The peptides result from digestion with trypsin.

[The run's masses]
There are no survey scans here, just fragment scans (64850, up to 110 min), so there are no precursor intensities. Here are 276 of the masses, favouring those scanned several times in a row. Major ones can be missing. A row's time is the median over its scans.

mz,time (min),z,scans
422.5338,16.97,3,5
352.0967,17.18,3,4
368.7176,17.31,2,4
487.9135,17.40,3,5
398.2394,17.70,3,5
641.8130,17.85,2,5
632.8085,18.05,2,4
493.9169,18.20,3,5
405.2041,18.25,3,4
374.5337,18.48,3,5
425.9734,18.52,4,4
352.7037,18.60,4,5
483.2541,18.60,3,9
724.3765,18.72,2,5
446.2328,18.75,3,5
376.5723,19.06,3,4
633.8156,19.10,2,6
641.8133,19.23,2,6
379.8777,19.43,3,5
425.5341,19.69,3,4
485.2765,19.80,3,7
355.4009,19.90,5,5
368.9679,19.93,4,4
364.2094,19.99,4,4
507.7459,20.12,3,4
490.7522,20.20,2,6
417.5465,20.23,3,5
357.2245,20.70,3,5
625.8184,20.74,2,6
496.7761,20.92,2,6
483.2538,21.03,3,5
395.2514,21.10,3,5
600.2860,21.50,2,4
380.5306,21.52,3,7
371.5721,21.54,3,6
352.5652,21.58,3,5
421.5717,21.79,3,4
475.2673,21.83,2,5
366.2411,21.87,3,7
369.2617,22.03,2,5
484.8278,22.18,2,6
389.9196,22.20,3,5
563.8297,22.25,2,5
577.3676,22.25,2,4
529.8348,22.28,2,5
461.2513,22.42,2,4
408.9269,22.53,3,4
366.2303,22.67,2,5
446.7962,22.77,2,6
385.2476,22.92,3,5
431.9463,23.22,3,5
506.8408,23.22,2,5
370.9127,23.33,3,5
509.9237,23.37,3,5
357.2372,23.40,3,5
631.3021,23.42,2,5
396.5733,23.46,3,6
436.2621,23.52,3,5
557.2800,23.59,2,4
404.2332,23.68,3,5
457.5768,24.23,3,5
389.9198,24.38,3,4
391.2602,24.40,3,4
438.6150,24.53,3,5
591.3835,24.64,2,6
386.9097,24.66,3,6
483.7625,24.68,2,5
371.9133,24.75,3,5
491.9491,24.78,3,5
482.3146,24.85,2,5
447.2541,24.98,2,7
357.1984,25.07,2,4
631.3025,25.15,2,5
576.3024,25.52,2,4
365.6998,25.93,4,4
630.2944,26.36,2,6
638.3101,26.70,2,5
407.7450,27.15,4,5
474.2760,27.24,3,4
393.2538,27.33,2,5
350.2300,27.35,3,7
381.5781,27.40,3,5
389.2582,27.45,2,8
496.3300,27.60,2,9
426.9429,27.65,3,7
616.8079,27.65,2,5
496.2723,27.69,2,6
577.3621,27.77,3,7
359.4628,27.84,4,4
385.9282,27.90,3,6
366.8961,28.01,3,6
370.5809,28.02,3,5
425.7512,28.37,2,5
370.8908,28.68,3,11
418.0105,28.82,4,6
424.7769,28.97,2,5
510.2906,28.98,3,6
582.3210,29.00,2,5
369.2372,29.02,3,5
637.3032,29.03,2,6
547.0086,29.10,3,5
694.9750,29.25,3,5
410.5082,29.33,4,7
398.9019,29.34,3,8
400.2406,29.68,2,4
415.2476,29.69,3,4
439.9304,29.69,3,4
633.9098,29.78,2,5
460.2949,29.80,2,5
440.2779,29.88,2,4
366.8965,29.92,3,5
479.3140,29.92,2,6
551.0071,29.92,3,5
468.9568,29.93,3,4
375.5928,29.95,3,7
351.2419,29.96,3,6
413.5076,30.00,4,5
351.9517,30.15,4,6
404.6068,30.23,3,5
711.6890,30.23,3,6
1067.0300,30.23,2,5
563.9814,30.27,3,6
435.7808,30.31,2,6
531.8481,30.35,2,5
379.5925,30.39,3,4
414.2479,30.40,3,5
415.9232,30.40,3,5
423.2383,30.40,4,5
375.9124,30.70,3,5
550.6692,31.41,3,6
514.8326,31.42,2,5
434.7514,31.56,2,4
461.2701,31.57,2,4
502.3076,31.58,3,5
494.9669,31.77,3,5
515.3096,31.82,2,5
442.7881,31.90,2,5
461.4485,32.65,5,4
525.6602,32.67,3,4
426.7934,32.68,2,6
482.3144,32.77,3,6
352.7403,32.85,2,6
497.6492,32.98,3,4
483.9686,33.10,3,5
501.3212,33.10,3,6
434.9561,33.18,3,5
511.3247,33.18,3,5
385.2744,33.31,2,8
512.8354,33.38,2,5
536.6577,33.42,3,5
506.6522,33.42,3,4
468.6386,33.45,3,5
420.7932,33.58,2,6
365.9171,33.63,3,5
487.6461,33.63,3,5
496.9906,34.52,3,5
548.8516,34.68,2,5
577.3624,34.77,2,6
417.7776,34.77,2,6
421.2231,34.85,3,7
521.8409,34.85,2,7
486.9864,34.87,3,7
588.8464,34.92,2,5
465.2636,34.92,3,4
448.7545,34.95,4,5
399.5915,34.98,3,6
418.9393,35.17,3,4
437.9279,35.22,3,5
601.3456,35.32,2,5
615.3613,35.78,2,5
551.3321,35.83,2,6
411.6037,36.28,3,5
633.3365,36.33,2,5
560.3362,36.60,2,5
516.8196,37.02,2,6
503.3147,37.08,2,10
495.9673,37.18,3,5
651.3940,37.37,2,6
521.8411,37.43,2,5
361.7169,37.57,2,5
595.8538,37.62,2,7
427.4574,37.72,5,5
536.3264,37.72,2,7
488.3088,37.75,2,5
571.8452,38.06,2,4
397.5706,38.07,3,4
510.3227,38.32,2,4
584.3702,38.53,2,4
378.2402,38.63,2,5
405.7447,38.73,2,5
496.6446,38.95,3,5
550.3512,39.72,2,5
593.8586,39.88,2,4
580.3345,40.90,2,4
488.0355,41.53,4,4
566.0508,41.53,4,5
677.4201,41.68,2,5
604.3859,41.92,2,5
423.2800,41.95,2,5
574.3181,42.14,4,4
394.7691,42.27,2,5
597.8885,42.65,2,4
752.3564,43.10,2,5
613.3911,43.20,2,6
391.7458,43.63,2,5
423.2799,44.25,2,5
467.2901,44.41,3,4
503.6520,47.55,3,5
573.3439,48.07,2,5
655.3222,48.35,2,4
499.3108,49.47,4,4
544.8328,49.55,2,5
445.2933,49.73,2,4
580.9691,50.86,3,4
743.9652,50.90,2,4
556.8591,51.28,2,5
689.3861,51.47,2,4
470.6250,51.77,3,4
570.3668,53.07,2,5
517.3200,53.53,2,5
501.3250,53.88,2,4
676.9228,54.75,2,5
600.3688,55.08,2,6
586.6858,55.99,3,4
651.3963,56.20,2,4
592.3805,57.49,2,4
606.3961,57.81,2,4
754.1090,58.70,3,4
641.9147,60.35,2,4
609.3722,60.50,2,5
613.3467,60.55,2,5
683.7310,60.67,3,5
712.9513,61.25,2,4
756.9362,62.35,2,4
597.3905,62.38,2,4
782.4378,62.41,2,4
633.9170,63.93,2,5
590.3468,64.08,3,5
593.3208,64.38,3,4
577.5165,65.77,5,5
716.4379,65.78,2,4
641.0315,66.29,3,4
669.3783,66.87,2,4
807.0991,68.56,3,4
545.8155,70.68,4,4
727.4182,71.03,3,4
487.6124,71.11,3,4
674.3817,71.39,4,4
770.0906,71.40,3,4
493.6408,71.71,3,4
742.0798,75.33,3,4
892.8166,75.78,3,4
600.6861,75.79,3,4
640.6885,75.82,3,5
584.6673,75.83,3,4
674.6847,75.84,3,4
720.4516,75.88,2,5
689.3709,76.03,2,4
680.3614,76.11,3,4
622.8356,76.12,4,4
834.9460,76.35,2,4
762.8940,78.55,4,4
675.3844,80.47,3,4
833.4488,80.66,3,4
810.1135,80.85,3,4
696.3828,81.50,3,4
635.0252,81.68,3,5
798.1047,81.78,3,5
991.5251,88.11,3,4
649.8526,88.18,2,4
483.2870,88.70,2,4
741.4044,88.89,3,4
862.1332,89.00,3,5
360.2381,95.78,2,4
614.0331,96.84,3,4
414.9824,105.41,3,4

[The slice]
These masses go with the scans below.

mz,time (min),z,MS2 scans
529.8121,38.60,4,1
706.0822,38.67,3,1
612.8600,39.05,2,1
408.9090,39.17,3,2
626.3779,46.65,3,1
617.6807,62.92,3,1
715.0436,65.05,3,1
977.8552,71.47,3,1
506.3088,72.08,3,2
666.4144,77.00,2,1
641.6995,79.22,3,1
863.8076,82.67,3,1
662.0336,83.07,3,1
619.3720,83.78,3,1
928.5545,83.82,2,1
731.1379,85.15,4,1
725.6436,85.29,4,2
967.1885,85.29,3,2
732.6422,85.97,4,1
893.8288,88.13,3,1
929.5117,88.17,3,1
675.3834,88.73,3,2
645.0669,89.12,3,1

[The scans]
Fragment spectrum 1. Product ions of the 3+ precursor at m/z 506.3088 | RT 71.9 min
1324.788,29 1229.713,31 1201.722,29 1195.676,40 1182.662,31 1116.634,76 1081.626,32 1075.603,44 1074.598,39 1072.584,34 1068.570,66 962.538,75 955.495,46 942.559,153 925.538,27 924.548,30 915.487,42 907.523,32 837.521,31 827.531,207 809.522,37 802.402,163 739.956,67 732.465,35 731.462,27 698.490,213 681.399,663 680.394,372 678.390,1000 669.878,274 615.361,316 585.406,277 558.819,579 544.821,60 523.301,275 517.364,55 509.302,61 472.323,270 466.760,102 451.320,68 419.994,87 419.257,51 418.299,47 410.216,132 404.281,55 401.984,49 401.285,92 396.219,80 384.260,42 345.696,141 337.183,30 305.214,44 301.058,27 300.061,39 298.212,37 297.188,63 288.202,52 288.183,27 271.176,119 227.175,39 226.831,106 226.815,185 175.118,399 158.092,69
Ions assigned:
175.118  y1 +R
288.202  y2 +I
401.285  y3 +L
472.323  y4 +A
585.406  y5 +L
698.490  y6 +L
827.531  y7 +E
942.559  y8 +D
419.257  b1 +(+304.21)-N
288.183  b2(2+) +R
345.696  b3(2+) +D
410.216  b4(2+) +E
466.760  b5(2+) +L
523.301  b6(2+) +L
1116.634  b7 +A
558.819  b7(2+)
1229.713  b8 +L
615.361  b8(2+)
158.092  y1-NH3
271.176  y2-NH3
384.260  y3-NH3
809.522  y7-H2O
924.548  y8-H2O
925.538  y8-NH3
1081.626  y9-NH3
337.183  b3-NH3(2+)
802.402  b4-NH3
915.487  b5-NH3
1324.788  b9-H2O
1201.722  a8
227.175  internal LL
298.212  internal LLA
305.214  intact tag
Interpretation: (+304.21)-NRDELLALIR
Probability correct: 0.99
Other contenders: none

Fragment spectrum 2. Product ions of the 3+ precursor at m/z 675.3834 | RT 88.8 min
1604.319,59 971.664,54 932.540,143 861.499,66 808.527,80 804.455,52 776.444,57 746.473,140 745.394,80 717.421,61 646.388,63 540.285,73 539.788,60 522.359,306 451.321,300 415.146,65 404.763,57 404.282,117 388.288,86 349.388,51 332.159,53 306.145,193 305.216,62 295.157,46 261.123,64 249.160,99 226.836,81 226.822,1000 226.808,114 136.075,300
Ions assigned: nothing assigned
Interpretation: no peptide assigned

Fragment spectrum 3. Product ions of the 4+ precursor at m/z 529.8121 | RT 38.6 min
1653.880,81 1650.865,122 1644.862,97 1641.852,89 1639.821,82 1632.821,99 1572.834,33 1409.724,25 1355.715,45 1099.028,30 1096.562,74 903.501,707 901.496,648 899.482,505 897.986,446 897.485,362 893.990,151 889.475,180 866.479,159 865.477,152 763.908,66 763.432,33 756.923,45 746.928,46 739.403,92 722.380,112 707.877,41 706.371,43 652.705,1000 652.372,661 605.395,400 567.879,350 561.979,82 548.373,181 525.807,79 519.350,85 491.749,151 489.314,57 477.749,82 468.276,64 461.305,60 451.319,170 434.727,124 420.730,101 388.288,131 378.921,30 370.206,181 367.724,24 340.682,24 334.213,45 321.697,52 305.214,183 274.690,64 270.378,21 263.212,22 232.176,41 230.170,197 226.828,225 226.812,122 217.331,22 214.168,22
Ions assigned:
451.319  y1 +K(+304.21)
548.373  y2 +P
274.690  y2(2+)
605.395  y3 +G
519.350  y4(2+) +K(+304.21)
567.879  y5(2+) +P
378.921  y5(3+)
746.928  y8(2+) +DEN
468.276  b1 +(+304.21)-Y
739.403  b3 +RD
370.206  b3(2+)
434.727  b4(2+) +E
491.749  b5(2+) +N
722.380  b3-NH3
305.214  intact tag
Interpretation: (+304.21)-YRDENPK(+304.21)GPK(+304.21)
Probability correct: 0.99
Other contenders: none

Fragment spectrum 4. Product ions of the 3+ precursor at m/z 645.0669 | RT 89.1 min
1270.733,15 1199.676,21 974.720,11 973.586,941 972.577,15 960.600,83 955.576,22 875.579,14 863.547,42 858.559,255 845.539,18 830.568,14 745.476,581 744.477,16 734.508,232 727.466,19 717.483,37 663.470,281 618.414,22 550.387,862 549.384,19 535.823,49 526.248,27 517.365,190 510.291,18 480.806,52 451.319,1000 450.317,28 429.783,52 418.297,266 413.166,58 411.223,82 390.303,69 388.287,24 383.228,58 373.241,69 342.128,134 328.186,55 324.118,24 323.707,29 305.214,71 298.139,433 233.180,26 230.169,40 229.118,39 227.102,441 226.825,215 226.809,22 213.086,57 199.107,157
Ions assigned:
451.319  y1 +K(+304.21)
550.387  y2 +V
663.470  y3 +L
734.508  y4 +A
863.547  y5 +E
960.600  y6 +P
480.806  y6(2+)
418.297  b1 +(+304.21)-I
517.365  b2 +V
745.476  b4 +EV
858.559  b5 +L
973.586  b6 +D
1199.676  b8 +PE
717.483  y4-NH3
845.539  y5-H2O
727.466  b4-H2O
955.576  b6-H2O
390.303  a1
618.414  a3
830.568  a5
199.107  internal PE-CO
213.086  internal DP
227.102  internal PE
229.118  internal VE
298.139  internal PEA
324.118  internal DPE-H2O
328.186  internal VEV
342.128  internal DPE
411.223  internal PEAL
413.166  internal DPEA
510.291  internal PEALV
305.214  intact tag
Interpretation: (+304.21)-IVEVLDPEALVK(+304.21)
Probability correct: 0.99
Other contenders: none

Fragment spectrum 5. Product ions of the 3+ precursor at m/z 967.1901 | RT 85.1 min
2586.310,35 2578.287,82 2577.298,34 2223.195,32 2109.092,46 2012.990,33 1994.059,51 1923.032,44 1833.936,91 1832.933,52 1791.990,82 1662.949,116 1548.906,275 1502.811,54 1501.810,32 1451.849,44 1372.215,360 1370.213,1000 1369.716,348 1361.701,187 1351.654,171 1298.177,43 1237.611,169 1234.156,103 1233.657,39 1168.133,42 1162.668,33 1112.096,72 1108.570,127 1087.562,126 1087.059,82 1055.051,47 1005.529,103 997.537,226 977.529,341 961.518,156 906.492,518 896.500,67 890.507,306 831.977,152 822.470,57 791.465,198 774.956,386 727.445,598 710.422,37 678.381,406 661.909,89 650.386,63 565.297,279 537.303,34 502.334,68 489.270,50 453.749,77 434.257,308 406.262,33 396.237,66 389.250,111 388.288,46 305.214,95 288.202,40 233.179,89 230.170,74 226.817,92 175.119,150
Ions assigned:
175.119  y1 +R
288.202  y2 +I
389.250  y3 +T
502.334  y4 +L
727.445  y6 +PQ
890.507  y7 +Y
661.909  y8(2+) +K(+304.21)
1451.849  y9 +E
1548.906  y10 +P
774.956  y10(2+)
1662.949  y11 +N
831.977  y11(2+)
1791.990  y12 +E
896.500  y12(2+)
1923.032  y13 +M
1994.059  y14 +A
997.537  y14(2+)
2109.092  y15 +D
1055.051  y15(2+)
1168.133  y17(2+) +LL
1233.657  y18(2+) +M
434.257  b1 +(+304.21)-E
565.297  b2 +M
678.381  b3 +L
791.465  b4 +L
906.492  b5 +D
977.529  b6 +A
1108.570  b7 +M
1237.611  b8 +E
1351.654  b9 +N
1005.529  b12(2+) +PEK(+304.21)
1087.059  b13(2+) +Y
710.422  y6-NH3
1298.177  b17-NH3(2+)
406.262  a1
537.303  a2
650.386  a3
961.518  precursor-NH3(3+)
822.470  internal PEK(+304.21)Y
305.214  intact tag
1087.562  b13(2+) 13C
1234.156  y18(2+) 13C
Interpretation: (+304.21)-EMLLDAMENPEK(+304.21)YPQLTIR
Probability correct: 0.99
Other contenders: none

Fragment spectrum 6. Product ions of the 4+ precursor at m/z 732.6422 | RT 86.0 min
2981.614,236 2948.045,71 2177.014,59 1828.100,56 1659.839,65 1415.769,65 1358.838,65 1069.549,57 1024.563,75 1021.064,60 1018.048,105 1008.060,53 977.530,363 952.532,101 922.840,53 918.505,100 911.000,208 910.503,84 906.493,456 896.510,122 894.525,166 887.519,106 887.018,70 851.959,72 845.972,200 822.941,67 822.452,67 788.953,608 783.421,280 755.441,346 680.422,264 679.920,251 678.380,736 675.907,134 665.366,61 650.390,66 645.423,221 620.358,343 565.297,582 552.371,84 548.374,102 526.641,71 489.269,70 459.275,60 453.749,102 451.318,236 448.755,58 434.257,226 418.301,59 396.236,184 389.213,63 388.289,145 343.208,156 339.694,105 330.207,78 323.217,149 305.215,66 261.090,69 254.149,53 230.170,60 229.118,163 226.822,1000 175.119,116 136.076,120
Relative to scan 5, this peptide measures about 27.99 Da heavier. The peaks in common include that scan's b1, b2, b3, b5, b6 and y1. Moved by the same mass, divided by the ion's charge: scan 5's y6 to 755.441, y7 to 918.505, y8(2+) to 675.907, y10(2+) to 788.953, y11(2+) to 845.972.
Ions assigned:
175.119  y1 +R
755.441  y6
918.505  y7 +Y
675.907  y8(2+) +K(+304.21)
788.953  y10(2+) +PE
845.972  y11(2+) +N
910.503  y12(2+) +E
434.257  b1 +(+304.21)-E
565.297  b2 +M
678.380  b3 +L
906.493  b5 +LD
977.530  b6 +A
650.390  a3
136.076  immonium Y
305.215  intact tag
Interpretation: (+304.21)-EMLLDAMENPEK(+304.21)YPQLT(+27.99)IR
Probability correct: 0.85
Other contenders: none of these [0.15]

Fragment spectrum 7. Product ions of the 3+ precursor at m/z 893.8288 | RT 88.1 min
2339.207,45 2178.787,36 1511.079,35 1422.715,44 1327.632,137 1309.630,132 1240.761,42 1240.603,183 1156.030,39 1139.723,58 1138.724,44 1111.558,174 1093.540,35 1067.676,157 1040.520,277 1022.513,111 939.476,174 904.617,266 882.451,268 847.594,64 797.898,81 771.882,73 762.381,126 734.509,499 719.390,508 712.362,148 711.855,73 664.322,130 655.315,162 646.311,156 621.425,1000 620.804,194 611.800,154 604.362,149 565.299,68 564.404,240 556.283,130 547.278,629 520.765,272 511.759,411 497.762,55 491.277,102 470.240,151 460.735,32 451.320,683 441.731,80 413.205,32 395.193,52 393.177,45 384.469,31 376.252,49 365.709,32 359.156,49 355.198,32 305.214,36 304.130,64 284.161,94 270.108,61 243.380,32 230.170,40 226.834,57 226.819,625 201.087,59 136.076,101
Ions assigned:
451.320  y1 +K(+304.21)
564.404  y2 +L
621.425  y3 +G
734.509  y4 +I
847.594  y5 +I
904.617  y6 +G
1067.676  y7 +Y
1138.724  y8 +A
376.252  b1 +(+304.21)-A
491.277  b2 +D
604.362  b3 +I
719.390  b4 +D
882.451  b5 +Y
939.476  b6 +G
1040.520  b7 +T
1111.558  b8 +A
1240.603  b9 +E
1327.632  b10 +S
1022.513  b7-H2O
1093.540  b8-H2O
1309.630  b10-H2O
1422.715  b11-H2O
201.087  internal AE
359.156  internal GTAE
393.177  internal YGTA
136.076  immonium Y
305.214  intact tag
1139.723  y8 13C
Interpretation: (+304.21)-ADIDYGTAESLTAYGIIGLK(+304.21)
Probability correct: 0.99
Other contenders: none

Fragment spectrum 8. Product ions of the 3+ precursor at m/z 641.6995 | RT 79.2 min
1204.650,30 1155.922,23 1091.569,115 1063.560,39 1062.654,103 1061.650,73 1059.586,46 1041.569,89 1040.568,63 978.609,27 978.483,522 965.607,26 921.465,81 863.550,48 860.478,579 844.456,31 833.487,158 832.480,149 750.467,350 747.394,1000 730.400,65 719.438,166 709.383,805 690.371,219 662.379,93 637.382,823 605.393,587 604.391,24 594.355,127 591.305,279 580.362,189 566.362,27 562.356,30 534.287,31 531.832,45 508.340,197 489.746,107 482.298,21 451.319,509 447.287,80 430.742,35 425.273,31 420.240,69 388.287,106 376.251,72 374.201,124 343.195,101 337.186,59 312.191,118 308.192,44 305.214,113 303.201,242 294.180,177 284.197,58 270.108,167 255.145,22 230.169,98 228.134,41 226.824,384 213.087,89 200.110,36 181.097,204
Ions assigned:
451.319  y1 +K(+304.21)
508.340  y2 +G
605.393  y3 +P
303.201  y3(2+)
719.438  y4 +N
376.251  b1 +(+304.21)-A
447.287  b2 +A
594.355  b3 +F
709.383  b4 +D
921.465  b6 +PD
978.483  b7 +G
1091.569  b8 +L
1204.650  b9 +L
566.362  a3
270.108  internal PDG
284.197  internal GLL
305.214  intact tag
Interpretation: (+304.21)-AAFDPDGLLNPGK(+304.21)
Probability correct: 0.99
Other contenders: none
Further peaks fit a co-eluting peptide: (+304.21)-DNGVGIPTILGEK(+304.21) (3+, m/z 641.05): b2 534.287, y2 580.362, b3 591.305, y3 637.382, b4 690.371, b5 747.394, y4 750.467, b6 860.478, y5 863.550, y7 1061.650

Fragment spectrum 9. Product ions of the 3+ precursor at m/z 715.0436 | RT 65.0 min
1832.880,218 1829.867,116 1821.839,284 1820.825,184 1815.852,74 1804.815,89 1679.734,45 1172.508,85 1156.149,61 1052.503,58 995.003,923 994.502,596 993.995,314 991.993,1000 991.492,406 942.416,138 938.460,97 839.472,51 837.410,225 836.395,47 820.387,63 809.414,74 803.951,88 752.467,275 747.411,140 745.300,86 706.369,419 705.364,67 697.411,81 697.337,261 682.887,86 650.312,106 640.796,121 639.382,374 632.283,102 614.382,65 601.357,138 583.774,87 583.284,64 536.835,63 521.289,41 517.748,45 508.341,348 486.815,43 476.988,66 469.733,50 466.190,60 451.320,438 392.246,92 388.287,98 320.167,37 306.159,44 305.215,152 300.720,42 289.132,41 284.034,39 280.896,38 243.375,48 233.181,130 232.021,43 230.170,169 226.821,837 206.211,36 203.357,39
Ions assigned:
306.159  y2 +MR
466.190  y3 +C(+57.02)
650.312  y5 +LA
942.416  y7 +YE
1172.508  y9 +TE
392.246  b1 +(+304.21)-S
536.835  b4(2+) +FK(+304.21)T
601.357  b5(2+) +E
682.887  b6(2+) +Y
747.411  b7(2+) +E
803.951  b8(2+) +L
839.472  b9(2+) +A
289.132  y2-NH3
305.215  intact tag
Interpretation: (+304.21)-SFK(+304.21)TEYELAC(+57.02)MR
Probability correct: 0.90
Other contenders: none
Further peaks fit a co-eluting peptide: (+304.21)-TDGQMTNNNLLMGK(+304.21) (3+, m/z 715.71): y1 451.320, y2 508.341, b2 521.289, y3 639.382, b4 706.369, y4 752.467, b5 837.410, b6 938.460, b7 1052.503

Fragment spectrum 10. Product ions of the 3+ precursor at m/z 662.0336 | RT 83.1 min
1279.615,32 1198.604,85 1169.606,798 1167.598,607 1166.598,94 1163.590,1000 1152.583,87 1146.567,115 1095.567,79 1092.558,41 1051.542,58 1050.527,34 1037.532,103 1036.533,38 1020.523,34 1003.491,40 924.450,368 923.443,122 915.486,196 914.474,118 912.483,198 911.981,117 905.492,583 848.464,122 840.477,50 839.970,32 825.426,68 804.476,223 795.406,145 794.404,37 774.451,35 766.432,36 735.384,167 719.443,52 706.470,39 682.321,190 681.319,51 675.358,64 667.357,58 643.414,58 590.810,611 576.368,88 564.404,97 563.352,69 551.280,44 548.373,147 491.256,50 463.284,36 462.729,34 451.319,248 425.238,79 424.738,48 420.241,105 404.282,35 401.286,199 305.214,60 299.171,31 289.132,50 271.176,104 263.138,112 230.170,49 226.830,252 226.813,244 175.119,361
Ions assigned:
175.119  y1 +R
667.357  y5
590.810  y9(2+)
463.284  b2 +(+304.21)-GT
576.368  b3 +L
804.476  b5 +ID
766.432  b11(2+)
839.970  b12(2+) +F
905.492  b13(2+) +M
289.132  y2-NH3
1163.590  y9-NH3
548.373  a3
305.214  intact tag
840.477  b12(2+) 13C
Interpretation: (+304.21)-GTLIDLRDETLFMR
Probability correct: 0.70
Other contenders: none of these [0.30]
Further peaks fit a co-eluting peptide: (+304.21)-DMMIEILR (2+, m/z 662.87): y3 401.286, b2 551.280, y5 643.414, b3 682.321, y6 774.451, b4 795.406, b5 924.450, b6 1037.532

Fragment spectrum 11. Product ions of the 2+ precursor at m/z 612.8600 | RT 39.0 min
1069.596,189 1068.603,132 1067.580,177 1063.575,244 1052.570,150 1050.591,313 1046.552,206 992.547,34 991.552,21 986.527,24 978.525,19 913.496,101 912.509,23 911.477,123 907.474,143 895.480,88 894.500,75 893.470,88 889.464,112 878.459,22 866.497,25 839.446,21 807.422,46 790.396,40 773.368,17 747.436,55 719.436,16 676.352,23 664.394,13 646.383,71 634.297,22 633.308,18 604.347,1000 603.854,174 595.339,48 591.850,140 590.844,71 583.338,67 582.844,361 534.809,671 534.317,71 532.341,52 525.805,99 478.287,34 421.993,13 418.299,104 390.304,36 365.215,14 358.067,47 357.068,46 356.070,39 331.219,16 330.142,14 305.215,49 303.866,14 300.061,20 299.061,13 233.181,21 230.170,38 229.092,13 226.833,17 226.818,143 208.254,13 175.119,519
Ions assigned:
175.119  y1 +R
331.219  y2 +R
478.287  y3 +F
807.422  y6 +NNT
418.299  b1 +(+304.21)-I
532.341  b2 +N
646.383  b3 +N
747.436  b4 +T
894.500  b5 +F
1050.591  b6 +R
525.805  b6(2+)
676.352  y5-NH3
790.396  y6-NH3
390.304  a1
719.436  a4
603.854  precursor-H2O(2+)
604.347  precursor-NH3(2+)
229.092  internal NN
330.142  internal NNT
305.215  intact tag
Interpretation: (+304.21)-INNTFRR
Probability correct: 0.99
Other contenders: none

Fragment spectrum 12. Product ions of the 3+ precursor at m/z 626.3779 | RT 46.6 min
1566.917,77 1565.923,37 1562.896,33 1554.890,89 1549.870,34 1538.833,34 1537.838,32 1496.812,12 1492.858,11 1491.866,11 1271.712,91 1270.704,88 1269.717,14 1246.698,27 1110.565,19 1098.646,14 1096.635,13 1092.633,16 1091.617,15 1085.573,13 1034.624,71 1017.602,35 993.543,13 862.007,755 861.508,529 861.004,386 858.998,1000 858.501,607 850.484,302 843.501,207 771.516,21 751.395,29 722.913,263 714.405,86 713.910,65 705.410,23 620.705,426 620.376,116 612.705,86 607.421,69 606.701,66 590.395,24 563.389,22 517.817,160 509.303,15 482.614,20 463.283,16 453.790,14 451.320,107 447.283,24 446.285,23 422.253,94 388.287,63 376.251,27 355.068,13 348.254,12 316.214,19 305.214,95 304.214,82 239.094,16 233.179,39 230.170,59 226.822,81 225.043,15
Ions assigned:
451.320  y1 +K(+304.21)
607.421  y2 +R
304.214  y2(2+)
453.790  y5(2+) +ALD
1034.624  y6 +Q
517.817  y6(2+)
1246.698  y8 +PD
316.214  b3(2+) +(+304.21)-GIR
843.501  b5 +PD
422.253  b5(2+)
1270.704  b9
713.910  b10(2+) +R
590.395  y2-NH3
1017.602  y6-NH3
509.303  y6-NH3(2+)
620.376  precursor-H2O(3+)
620.705  precursor-NH3(3+)
305.214  intact tag
714.405  b10(2+) 13C
1271.712  b9 13C
Interpretation: (+304.21)-GIRPDQALDRK(+304.21)
Probability correct: 0.99
Other contenders: none

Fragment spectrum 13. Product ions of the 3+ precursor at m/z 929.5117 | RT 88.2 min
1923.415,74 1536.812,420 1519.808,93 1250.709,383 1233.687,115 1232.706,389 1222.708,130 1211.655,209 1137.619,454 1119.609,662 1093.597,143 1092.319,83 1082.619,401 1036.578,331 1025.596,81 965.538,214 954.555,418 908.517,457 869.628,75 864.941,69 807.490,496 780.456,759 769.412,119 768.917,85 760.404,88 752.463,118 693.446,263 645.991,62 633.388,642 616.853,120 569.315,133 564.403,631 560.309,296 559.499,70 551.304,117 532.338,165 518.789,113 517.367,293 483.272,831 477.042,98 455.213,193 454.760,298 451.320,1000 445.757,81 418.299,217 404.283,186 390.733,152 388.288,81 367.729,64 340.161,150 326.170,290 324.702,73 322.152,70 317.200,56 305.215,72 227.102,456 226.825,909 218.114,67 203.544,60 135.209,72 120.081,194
Ions assigned:
451.320  y1 +K(+304.21)
564.403  y2 +L
693.446  y3 +E
807.490  y4 +N
954.555  y5 +F
1025.596  y6 +A
1082.619  y7 +G
1211.655  y8 +E
1536.812  y11 +PEV
768.917  y11(2+)
418.299  b1 +(+304.21)-I
532.338  b2 +N
633.388  b3 +T
780.456  b4 +F
908.517  b5 +Q
965.538  b6 +G
1036.578  b7 +A
1137.619  b8 +T
1250.709  b9 +L
1519.808  y11-NH3
760.404  y11-NH3(2+)
1119.609  b8-H2O
1232.706  b9-H2O
1233.687  b9-NH3
752.463  a4
1222.708  a9
227.102  internal PE
326.170  internal PEV
455.213  internal PEVE
120.081  immonium F
305.215  intact tag
769.412  y11(2+) 13C
Interpretation: (+304.21)-INTFQGATLPEVEGAFNELK(+304.21)
Probability correct: 0.99
Other contenders: none

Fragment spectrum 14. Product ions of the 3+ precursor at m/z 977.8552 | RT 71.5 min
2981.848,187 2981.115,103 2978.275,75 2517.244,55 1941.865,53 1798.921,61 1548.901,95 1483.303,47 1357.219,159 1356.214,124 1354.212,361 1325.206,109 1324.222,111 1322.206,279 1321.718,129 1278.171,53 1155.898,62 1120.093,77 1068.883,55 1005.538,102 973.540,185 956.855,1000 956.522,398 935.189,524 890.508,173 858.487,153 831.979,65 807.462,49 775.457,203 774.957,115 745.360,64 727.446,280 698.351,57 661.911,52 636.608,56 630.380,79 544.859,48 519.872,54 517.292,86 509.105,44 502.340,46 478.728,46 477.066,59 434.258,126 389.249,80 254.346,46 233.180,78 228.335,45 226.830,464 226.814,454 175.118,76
Against scan 5, the neutral mass is about 32.00 Da heavier. The peaks in common include that scan's y3, y4, y6, y7, y8(2+), y10, y10(2+) and y11(2+).
Ions assigned:
175.118  y1 +R
389.249  y3 +TI
502.340  y4 +L
727.446  y6 +PQ
890.508  y7 +Y
661.911  y8(2+) +K(+304.21)
1548.901  y10 +PE
774.957  y10(2+)
831.979  y11(2+) +N
1005.538  y14(2+) +AM(+15.99)E
434.258  b1 +(+304.21)-E
807.462  b4 +M(+15.99)LL
973.540  y14-CH4SO(2+)
517.292  b2-CH4SO
630.380  b3-CH4SO
858.487  b5-CH4SO
956.522  precursor-CH4SO(3+)
775.457  y10(2+) 13C
956.855  precursor-CH4SO(3+) 13C
Interpretation: (+304.21)-EM(+15.99)LLDAM(+15.99)ENPEK(+304.21)YPQLTIR
Probability correct: 0.99
Other contenders: none

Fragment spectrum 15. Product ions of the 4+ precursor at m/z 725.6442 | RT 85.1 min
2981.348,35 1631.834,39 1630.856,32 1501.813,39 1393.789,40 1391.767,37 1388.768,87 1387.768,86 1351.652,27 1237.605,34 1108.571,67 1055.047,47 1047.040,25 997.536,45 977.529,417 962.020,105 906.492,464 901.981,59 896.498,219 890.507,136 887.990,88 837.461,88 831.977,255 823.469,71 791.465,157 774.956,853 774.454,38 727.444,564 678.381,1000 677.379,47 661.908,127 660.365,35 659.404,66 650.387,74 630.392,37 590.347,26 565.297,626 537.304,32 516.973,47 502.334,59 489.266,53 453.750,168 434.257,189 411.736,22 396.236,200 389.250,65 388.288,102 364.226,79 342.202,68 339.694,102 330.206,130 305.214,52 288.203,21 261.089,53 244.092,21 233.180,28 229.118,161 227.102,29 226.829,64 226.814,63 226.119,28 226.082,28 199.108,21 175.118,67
Same neutral mass as scan 5, in a different charge state and at about the same time. Shared peaks include that scan's y6, y7, y8(2+), y10(2+), y11(2+), y12(2+), y14(2+) and y15(2+).
Ions assigned:
175.118  y1 +R
288.203  y2 +I
389.250  y3 +T
502.334  y4 +L
630.392  y5 +Q
727.444  y6 +P
364.226  y6(2+)
890.507  y7 +Y
661.908  y8(2+) +K(+304.21)
774.956  y10(2+) +PE
516.973  y10(3+)
831.977  y11(2+) +N
896.498  y12(2+) +E
962.020  y13(2+) +M
997.536  y14(2+) +A
1055.047  y15(2+) +D
434.257  b1 +(+304.21)-E
565.297  b2 +M
678.381  b3 +L
791.465  b4 +L
906.492  b5 +D
977.529  b6 +A
1108.571  b7 +M
1237.605  b8 +E
1351.652  b9 +N
823.469  y11-NH3(2+)
887.990  y12-NH3(2+)
660.365  b3-H2O
537.304  a2
650.387  a3
199.108  internal PE-CO
226.082  internal EN-H2O
226.119  internal PQ
227.102  internal PE
229.118  internal LD
244.092  internal EN
261.089  internal ME
342.202  internal LLD
659.404  internal PEK(+304.21)
305.214  intact tag
Interpretation: (+304.21)-EMLLDAMENPEK(+304.21)YPQLTIR
Probability correct: 0.99
Other contenders: none

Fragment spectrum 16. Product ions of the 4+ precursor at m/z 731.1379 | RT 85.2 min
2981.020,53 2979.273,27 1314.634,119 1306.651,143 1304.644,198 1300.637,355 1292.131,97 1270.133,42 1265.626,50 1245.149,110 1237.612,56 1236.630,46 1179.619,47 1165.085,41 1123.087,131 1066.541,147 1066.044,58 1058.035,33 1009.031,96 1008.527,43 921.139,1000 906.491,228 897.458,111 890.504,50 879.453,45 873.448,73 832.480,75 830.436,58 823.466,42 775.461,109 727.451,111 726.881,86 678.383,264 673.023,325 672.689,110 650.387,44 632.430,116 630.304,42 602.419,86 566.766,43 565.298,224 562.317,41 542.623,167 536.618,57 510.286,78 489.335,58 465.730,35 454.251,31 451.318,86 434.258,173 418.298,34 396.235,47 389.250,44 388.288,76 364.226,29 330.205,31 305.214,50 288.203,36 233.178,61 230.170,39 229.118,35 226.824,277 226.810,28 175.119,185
Relative to scan 5, the neutral mass is about 21.97 Da heavier. The peaks in common include that scan's b3, b5, b8, y1, y2, y3, y6 and y7. Shifted by that mass, divided by the ion's charge: scan 5's y14(2+) to 1008.527, y15(2+) to 1066.044.
Ions assigned:
175.119  y1 +R
288.203  y2 +I
389.250  y3 +T
727.451  y6 +PQL
364.226  y6(2+)
890.504  y7 +Y
562.317  y11(3+)
1008.527  y14(2+) +AME
672.689  y14(3+)
1066.044  y15(2+) +D
434.258  b1 +(+304.21)-E
565.298  b2 +M
678.383  b3 +L
906.491  b5 +LD
1237.612  b8 +AME
650.387  a3
726.881  precursor-NH3(4+)
305.214  intact tag
1009.031  y14(2+) 13C
1066.541  y15(2+) 13C
Interpretation: (+304.21)-EMLLDAMENPEK(+304.21)YPQLTIR and a sodium ion in place of a proton (+21.982 Da), position not fixed by the fragments
Probability correct: 0.90
Other contenders: none

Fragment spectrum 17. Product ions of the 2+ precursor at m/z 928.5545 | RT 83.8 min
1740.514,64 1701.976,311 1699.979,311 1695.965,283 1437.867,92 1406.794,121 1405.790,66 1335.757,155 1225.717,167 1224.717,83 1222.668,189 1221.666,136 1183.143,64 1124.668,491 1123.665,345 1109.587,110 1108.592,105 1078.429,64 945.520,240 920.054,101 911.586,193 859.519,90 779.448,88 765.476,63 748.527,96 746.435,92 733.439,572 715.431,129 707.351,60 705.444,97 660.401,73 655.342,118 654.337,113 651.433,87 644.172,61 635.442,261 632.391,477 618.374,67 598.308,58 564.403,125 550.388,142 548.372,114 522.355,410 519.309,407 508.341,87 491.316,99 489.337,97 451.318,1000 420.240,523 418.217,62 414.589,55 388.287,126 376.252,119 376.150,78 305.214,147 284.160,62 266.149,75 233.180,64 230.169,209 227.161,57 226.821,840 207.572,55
Ions assigned:
451.318  y1 +K(+304.21)
522.355  y2 +A
635.442  y3 +L
748.527  y4 +L
911.586  y5 +Y
1123.665  y7 +PD
1224.717  y8 +T
420.240  b1 +(+304.21)-D
519.309  b2 +V
632.391  b3 +L
733.439  b4 +T
945.520  b6 +PD
1108.592  b7 +Y
1221.666  b8 +L
1405.790  b10 +LA
660.401  y9-H2O(2+)
715.431  b4-H2O
491.316  a2
705.444  a4
376.150  internal PDY
305.214  intact tag
1109.587  b7 13C
1222.668  b8 13C
Interpretation: (+304.21)-DVLTPDYLLAK(+304.21)
Probability correct: 0.99
Other contenders: none

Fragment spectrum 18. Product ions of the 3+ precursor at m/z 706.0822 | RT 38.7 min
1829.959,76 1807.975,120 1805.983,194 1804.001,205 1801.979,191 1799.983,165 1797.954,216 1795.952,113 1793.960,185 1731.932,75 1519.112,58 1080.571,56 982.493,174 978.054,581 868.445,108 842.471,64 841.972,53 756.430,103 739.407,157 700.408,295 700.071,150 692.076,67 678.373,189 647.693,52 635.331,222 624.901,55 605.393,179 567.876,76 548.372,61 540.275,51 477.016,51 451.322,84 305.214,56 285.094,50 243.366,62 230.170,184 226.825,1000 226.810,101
The same neutral mass as scan 3, at another charge and at about the same time. The peaks in common include that scan's b3, y1, y2, y3 and y5(2+).
Ions assigned:
451.322  y1 +K(+304.21)
548.372  y2 +P
605.393  y3 +G
567.876  y5(2+) +PK(+304.21)
624.901  y6(2+) +N
739.407  b3 +(+304.21)-YRD
868.445  b4 +E
982.493  b5 +N
540.275  b6(2+) +P
756.430  b7(2+) +K(+304.21)
700.071  precursor-H2O(3+)
700.408  precursor-NH3(3+)
305.214  intact tag
Interpretation: (+304.21)-YRDENPK(+304.21)GPK(+304.21)
Probability correct: 0.99
Other contenders: none

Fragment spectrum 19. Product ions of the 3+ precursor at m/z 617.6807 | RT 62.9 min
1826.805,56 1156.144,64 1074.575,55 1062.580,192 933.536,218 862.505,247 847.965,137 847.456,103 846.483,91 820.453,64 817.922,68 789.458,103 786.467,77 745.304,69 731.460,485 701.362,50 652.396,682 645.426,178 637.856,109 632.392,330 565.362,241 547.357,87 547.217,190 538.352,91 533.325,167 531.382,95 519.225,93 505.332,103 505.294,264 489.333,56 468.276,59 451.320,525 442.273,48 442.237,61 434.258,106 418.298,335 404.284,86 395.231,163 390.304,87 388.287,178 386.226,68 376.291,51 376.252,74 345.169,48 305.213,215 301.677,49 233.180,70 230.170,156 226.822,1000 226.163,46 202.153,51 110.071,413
Ions assigned:
451.320  y1 +K(+304.21)
226.163  y1(2+)
565.362  y2 +N
652.396  y3 +S
789.458  y4 +H
395.231  y4(2+)
418.298  b1 +(+304.21)-L
632.392  b3 +VD
731.460  b4 +V
862.505  b5 +M
933.536  b6 +A
1062.580  b7 +E
386.226  y4-H2O(2+)
390.304  a1
110.071  immonium H
305.213  intact tag
Interpretation: (+304.21)-LVDVMAEHSNK(+304.21)
Probability correct: 0.98
Other contenders: none

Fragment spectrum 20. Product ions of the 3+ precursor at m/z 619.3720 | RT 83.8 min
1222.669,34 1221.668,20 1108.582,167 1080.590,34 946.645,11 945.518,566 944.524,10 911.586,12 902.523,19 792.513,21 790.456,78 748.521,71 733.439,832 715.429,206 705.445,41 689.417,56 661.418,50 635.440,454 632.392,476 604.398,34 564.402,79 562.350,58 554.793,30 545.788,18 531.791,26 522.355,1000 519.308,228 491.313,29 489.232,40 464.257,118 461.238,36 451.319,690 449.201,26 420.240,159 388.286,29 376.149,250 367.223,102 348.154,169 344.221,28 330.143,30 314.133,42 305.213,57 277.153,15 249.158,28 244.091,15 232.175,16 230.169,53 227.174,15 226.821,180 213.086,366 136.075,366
The same neutral mass as scan 17, at another charge and at about the same time. The peaks in common include that scan's b6, b7, b8, y1, y2, y3, y4 and y5.
Ions assigned:
451.319  y1 +K(+304.21)
522.355  y2 +A
635.440  y3 +L
748.521  y4 +L
911.586  y5 +Y
420.240  b1 +(+304.21)-D
519.308  b2 +V
632.392  b3 +L
733.439  b4 +T
945.518  b6 +PD
1108.582  b7 +Y
1221.668  b8 +L
715.429  b4-H2O
491.313  a2
604.398  a3
705.445  a4
1080.590  a7
213.086  internal PD
227.174  internal LL
249.158  internal YL-CO
277.153  internal YL
314.133  internal TPD
376.149  internal PDY
489.232  internal PDYL
136.075  immonium Y
305.213  intact tag
Interpretation: (+304.21)-DVLTPDYLLAK(+304.21)
Probability correct: 0.99
Other contenders: none

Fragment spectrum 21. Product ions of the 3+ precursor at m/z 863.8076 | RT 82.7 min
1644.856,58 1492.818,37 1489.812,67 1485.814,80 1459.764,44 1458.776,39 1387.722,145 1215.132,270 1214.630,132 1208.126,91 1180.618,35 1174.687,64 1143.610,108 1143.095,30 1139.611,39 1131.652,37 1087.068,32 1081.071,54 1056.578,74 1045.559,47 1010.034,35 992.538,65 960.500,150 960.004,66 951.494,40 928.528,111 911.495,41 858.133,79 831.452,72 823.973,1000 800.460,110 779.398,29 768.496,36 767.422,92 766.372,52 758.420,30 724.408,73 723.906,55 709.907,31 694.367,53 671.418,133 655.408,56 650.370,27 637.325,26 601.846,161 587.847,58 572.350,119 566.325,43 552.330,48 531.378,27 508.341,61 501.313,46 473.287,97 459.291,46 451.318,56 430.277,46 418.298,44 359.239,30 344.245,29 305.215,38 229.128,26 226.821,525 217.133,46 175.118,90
Ions assigned:
175.118  y1 +R
359.239  y3 +IA
430.277  y4 +A
501.313  y5 +A
572.350  y6 +A
671.418  y7 +V
800.460  y8 +E
928.528  y9 +Q
1056.578  y10 +Q
1143.610  y11 +S
1387.722  y13 +PF
694.367  y13(2+)
1458.776  y14 +A
1644.856  y15 +W
418.298  b1 +(+304.21)-I
531.378  b2 +I
344.245  b3(2+) +R
473.287  b5(2+) +EE
1131.652  b6 +W
566.325  b6(2+)
601.846  b7(2+) +A
650.370  b8(2+) +P
723.906  b9(2+) +F
767.422  b10(2+) +S
831.452  b11(2+) +Q
960.004  b13(2+) +QE
229.128  y2-NH3
911.495  y9-NH3
637.325  y12-NH3(2+)
758.420  b10-H2O(2+)
951.494  b13-NH3(2+)
858.133  precursor-NH3(3+)
305.215  intact tag
724.408  b9(2+) 13C
Interpretation: (+304.21)-IIREEWAPFSQQEVAAAIAR
Probability correct: 0.99
Other contenders: none

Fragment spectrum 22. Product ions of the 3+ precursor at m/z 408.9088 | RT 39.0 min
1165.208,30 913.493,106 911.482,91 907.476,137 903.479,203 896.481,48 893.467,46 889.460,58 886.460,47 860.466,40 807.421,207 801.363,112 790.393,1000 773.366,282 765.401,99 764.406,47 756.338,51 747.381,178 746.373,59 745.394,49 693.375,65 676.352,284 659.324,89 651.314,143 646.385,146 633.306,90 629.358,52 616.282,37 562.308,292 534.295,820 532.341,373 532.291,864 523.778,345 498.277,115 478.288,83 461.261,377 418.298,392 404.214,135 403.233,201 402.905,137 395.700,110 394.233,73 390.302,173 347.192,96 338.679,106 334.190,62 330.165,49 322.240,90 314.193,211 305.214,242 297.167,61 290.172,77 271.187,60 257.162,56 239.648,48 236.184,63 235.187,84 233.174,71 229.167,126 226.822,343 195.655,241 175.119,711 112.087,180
Same neutral mass as scan 11, at another charge and at about the same time. Recurring here: that scan's b1, b2, b3, y1, y3 and y6.
Ions assigned:
175.119  y1 +R
478.288  y3 +FR
239.648  y3(2+)
290.172  y4(2+) +T
693.375  y5 +N
347.192  y5(2+)
807.421  y6 +N
404.214  y6(2+)
418.298  b1 +(+304.21)-I
532.341  b2 +N
646.385  b3 +N
314.193  y2-NH3
461.261  y3-NH3
562.308  y4-NH3
676.352  y5-NH3
338.679  y5-NH3(2+)
790.393  y6-NH3
395.700  y6-NH3(2+)
629.358  b3-NH3
390.302  a1
402.905  precursor-H2O(3+)
403.233  precursor-NH3(3+)
112.087  immonium R-NH3
305.214  intact tag
Interpretation: (+304.21)-INNTFRR
Probability correct: 0.99
Other contenders: none

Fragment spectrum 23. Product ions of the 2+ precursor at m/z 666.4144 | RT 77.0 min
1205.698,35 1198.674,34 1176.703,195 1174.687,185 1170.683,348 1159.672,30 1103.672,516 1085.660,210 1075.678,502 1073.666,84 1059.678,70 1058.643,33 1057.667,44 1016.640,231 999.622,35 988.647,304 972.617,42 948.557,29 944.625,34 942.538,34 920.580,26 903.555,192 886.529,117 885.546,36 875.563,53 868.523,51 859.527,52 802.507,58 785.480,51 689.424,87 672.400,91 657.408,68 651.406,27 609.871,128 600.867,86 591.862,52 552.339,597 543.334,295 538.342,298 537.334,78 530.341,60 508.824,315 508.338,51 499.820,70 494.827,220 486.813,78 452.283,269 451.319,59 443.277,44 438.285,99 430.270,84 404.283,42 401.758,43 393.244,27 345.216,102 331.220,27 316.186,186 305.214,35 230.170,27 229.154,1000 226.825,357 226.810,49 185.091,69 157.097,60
Ions assigned:
229.154  y2 +PL
316.186  y3 +S
689.424  b3 +(+304.21)-RVE
802.507  b4 +I
401.758  b4(2+)
903.555  b5 +T
452.283  b5(2+)
1016.640  b6 +L
508.824  b6(2+)
1103.672  b7 +S
552.339  b7(2+)
600.867  b8(2+) +P
672.400  b3-NH3
785.480  b4-NH3
393.244  b4-NH3(2+)
885.546  b5-H2O
886.529  b5-NH3
443.277  b5-H2O(2+)
999.622  b6-NH3
499.820  b6-H2O(2+)
1085.660  b7-H2O
543.334  b7-H2O(2+)
591.862  b8-H2O(2+)
875.563  a5
988.647  a6
1075.678  a7
657.408  precursor-H2O(2+)
157.097  internal SP-CO
185.091  internal SP
305.214  intact tag
Interpretation: (+304.21)-RVEITLSPL
Probability correct: 0.98
Other contenders: none

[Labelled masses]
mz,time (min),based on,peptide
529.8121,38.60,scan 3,(+304.21)-YRDENPK(+304.21)GPK(+304.21)
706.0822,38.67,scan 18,(+304.21)-YRDENPK(+304.21)GPK(+304.21)
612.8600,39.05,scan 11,(+304.21)-INNTFRR
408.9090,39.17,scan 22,(+304.21)-INNTFRR
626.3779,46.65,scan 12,(+304.21)-GIRPDQALDRK(+304.21)
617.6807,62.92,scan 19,(+304.21)-LVDVMAEHSNK(+304.21)
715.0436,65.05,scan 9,(+304.21)-SFK(+304.21)TEYELAC(+57.02)MR
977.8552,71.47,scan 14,(+304.21)-EM(+15.99)LLDAM(+15.99)ENPEK(+304.21)YPQLTIR
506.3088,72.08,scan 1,(+304.21)-NRDELLALIR
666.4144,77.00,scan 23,(+304.21)-RVEITLSPL
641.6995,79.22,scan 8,(+304.21)-AAFDPDGLLNPGK(+304.21)
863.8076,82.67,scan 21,(+304.21)-IIREEWAPFSQQEVAAAIAR
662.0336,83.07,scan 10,(+304.21)-GTLIDLRDETLFMR (uncertain)
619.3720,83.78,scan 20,(+304.21)-DVLTPDYLLAK(+304.21)
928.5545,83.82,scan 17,(+304.21)-DVLTPDYLLAK(+304.21)
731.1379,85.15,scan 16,"(+304.21)-EMLLDAMENPEK(+304.21)YPQLTIR, carrying a sodium ion in place of a proton (+21.982 Da) at an undetermined site"
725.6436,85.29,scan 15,(+304.21)-EMLLDAMENPEK(+304.21)YPQLTIR
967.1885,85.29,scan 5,(+304.21)-EMLLDAMENPEK(+304.21)YPQLTIR
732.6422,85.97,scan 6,(+304.21)-EMLLDAMENPEK(+304.21)YPQLT(+27.99)IR
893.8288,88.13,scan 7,(+304.21)-ADIDYGTAESLTAYGIIGLK(+304.21)
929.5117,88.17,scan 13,(+304.21)-INTFQGATLPEVEGAFNELK(+304.21)
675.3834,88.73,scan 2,no label
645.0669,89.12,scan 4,(+304.21)-IVEVLDPEALVK(+304.21)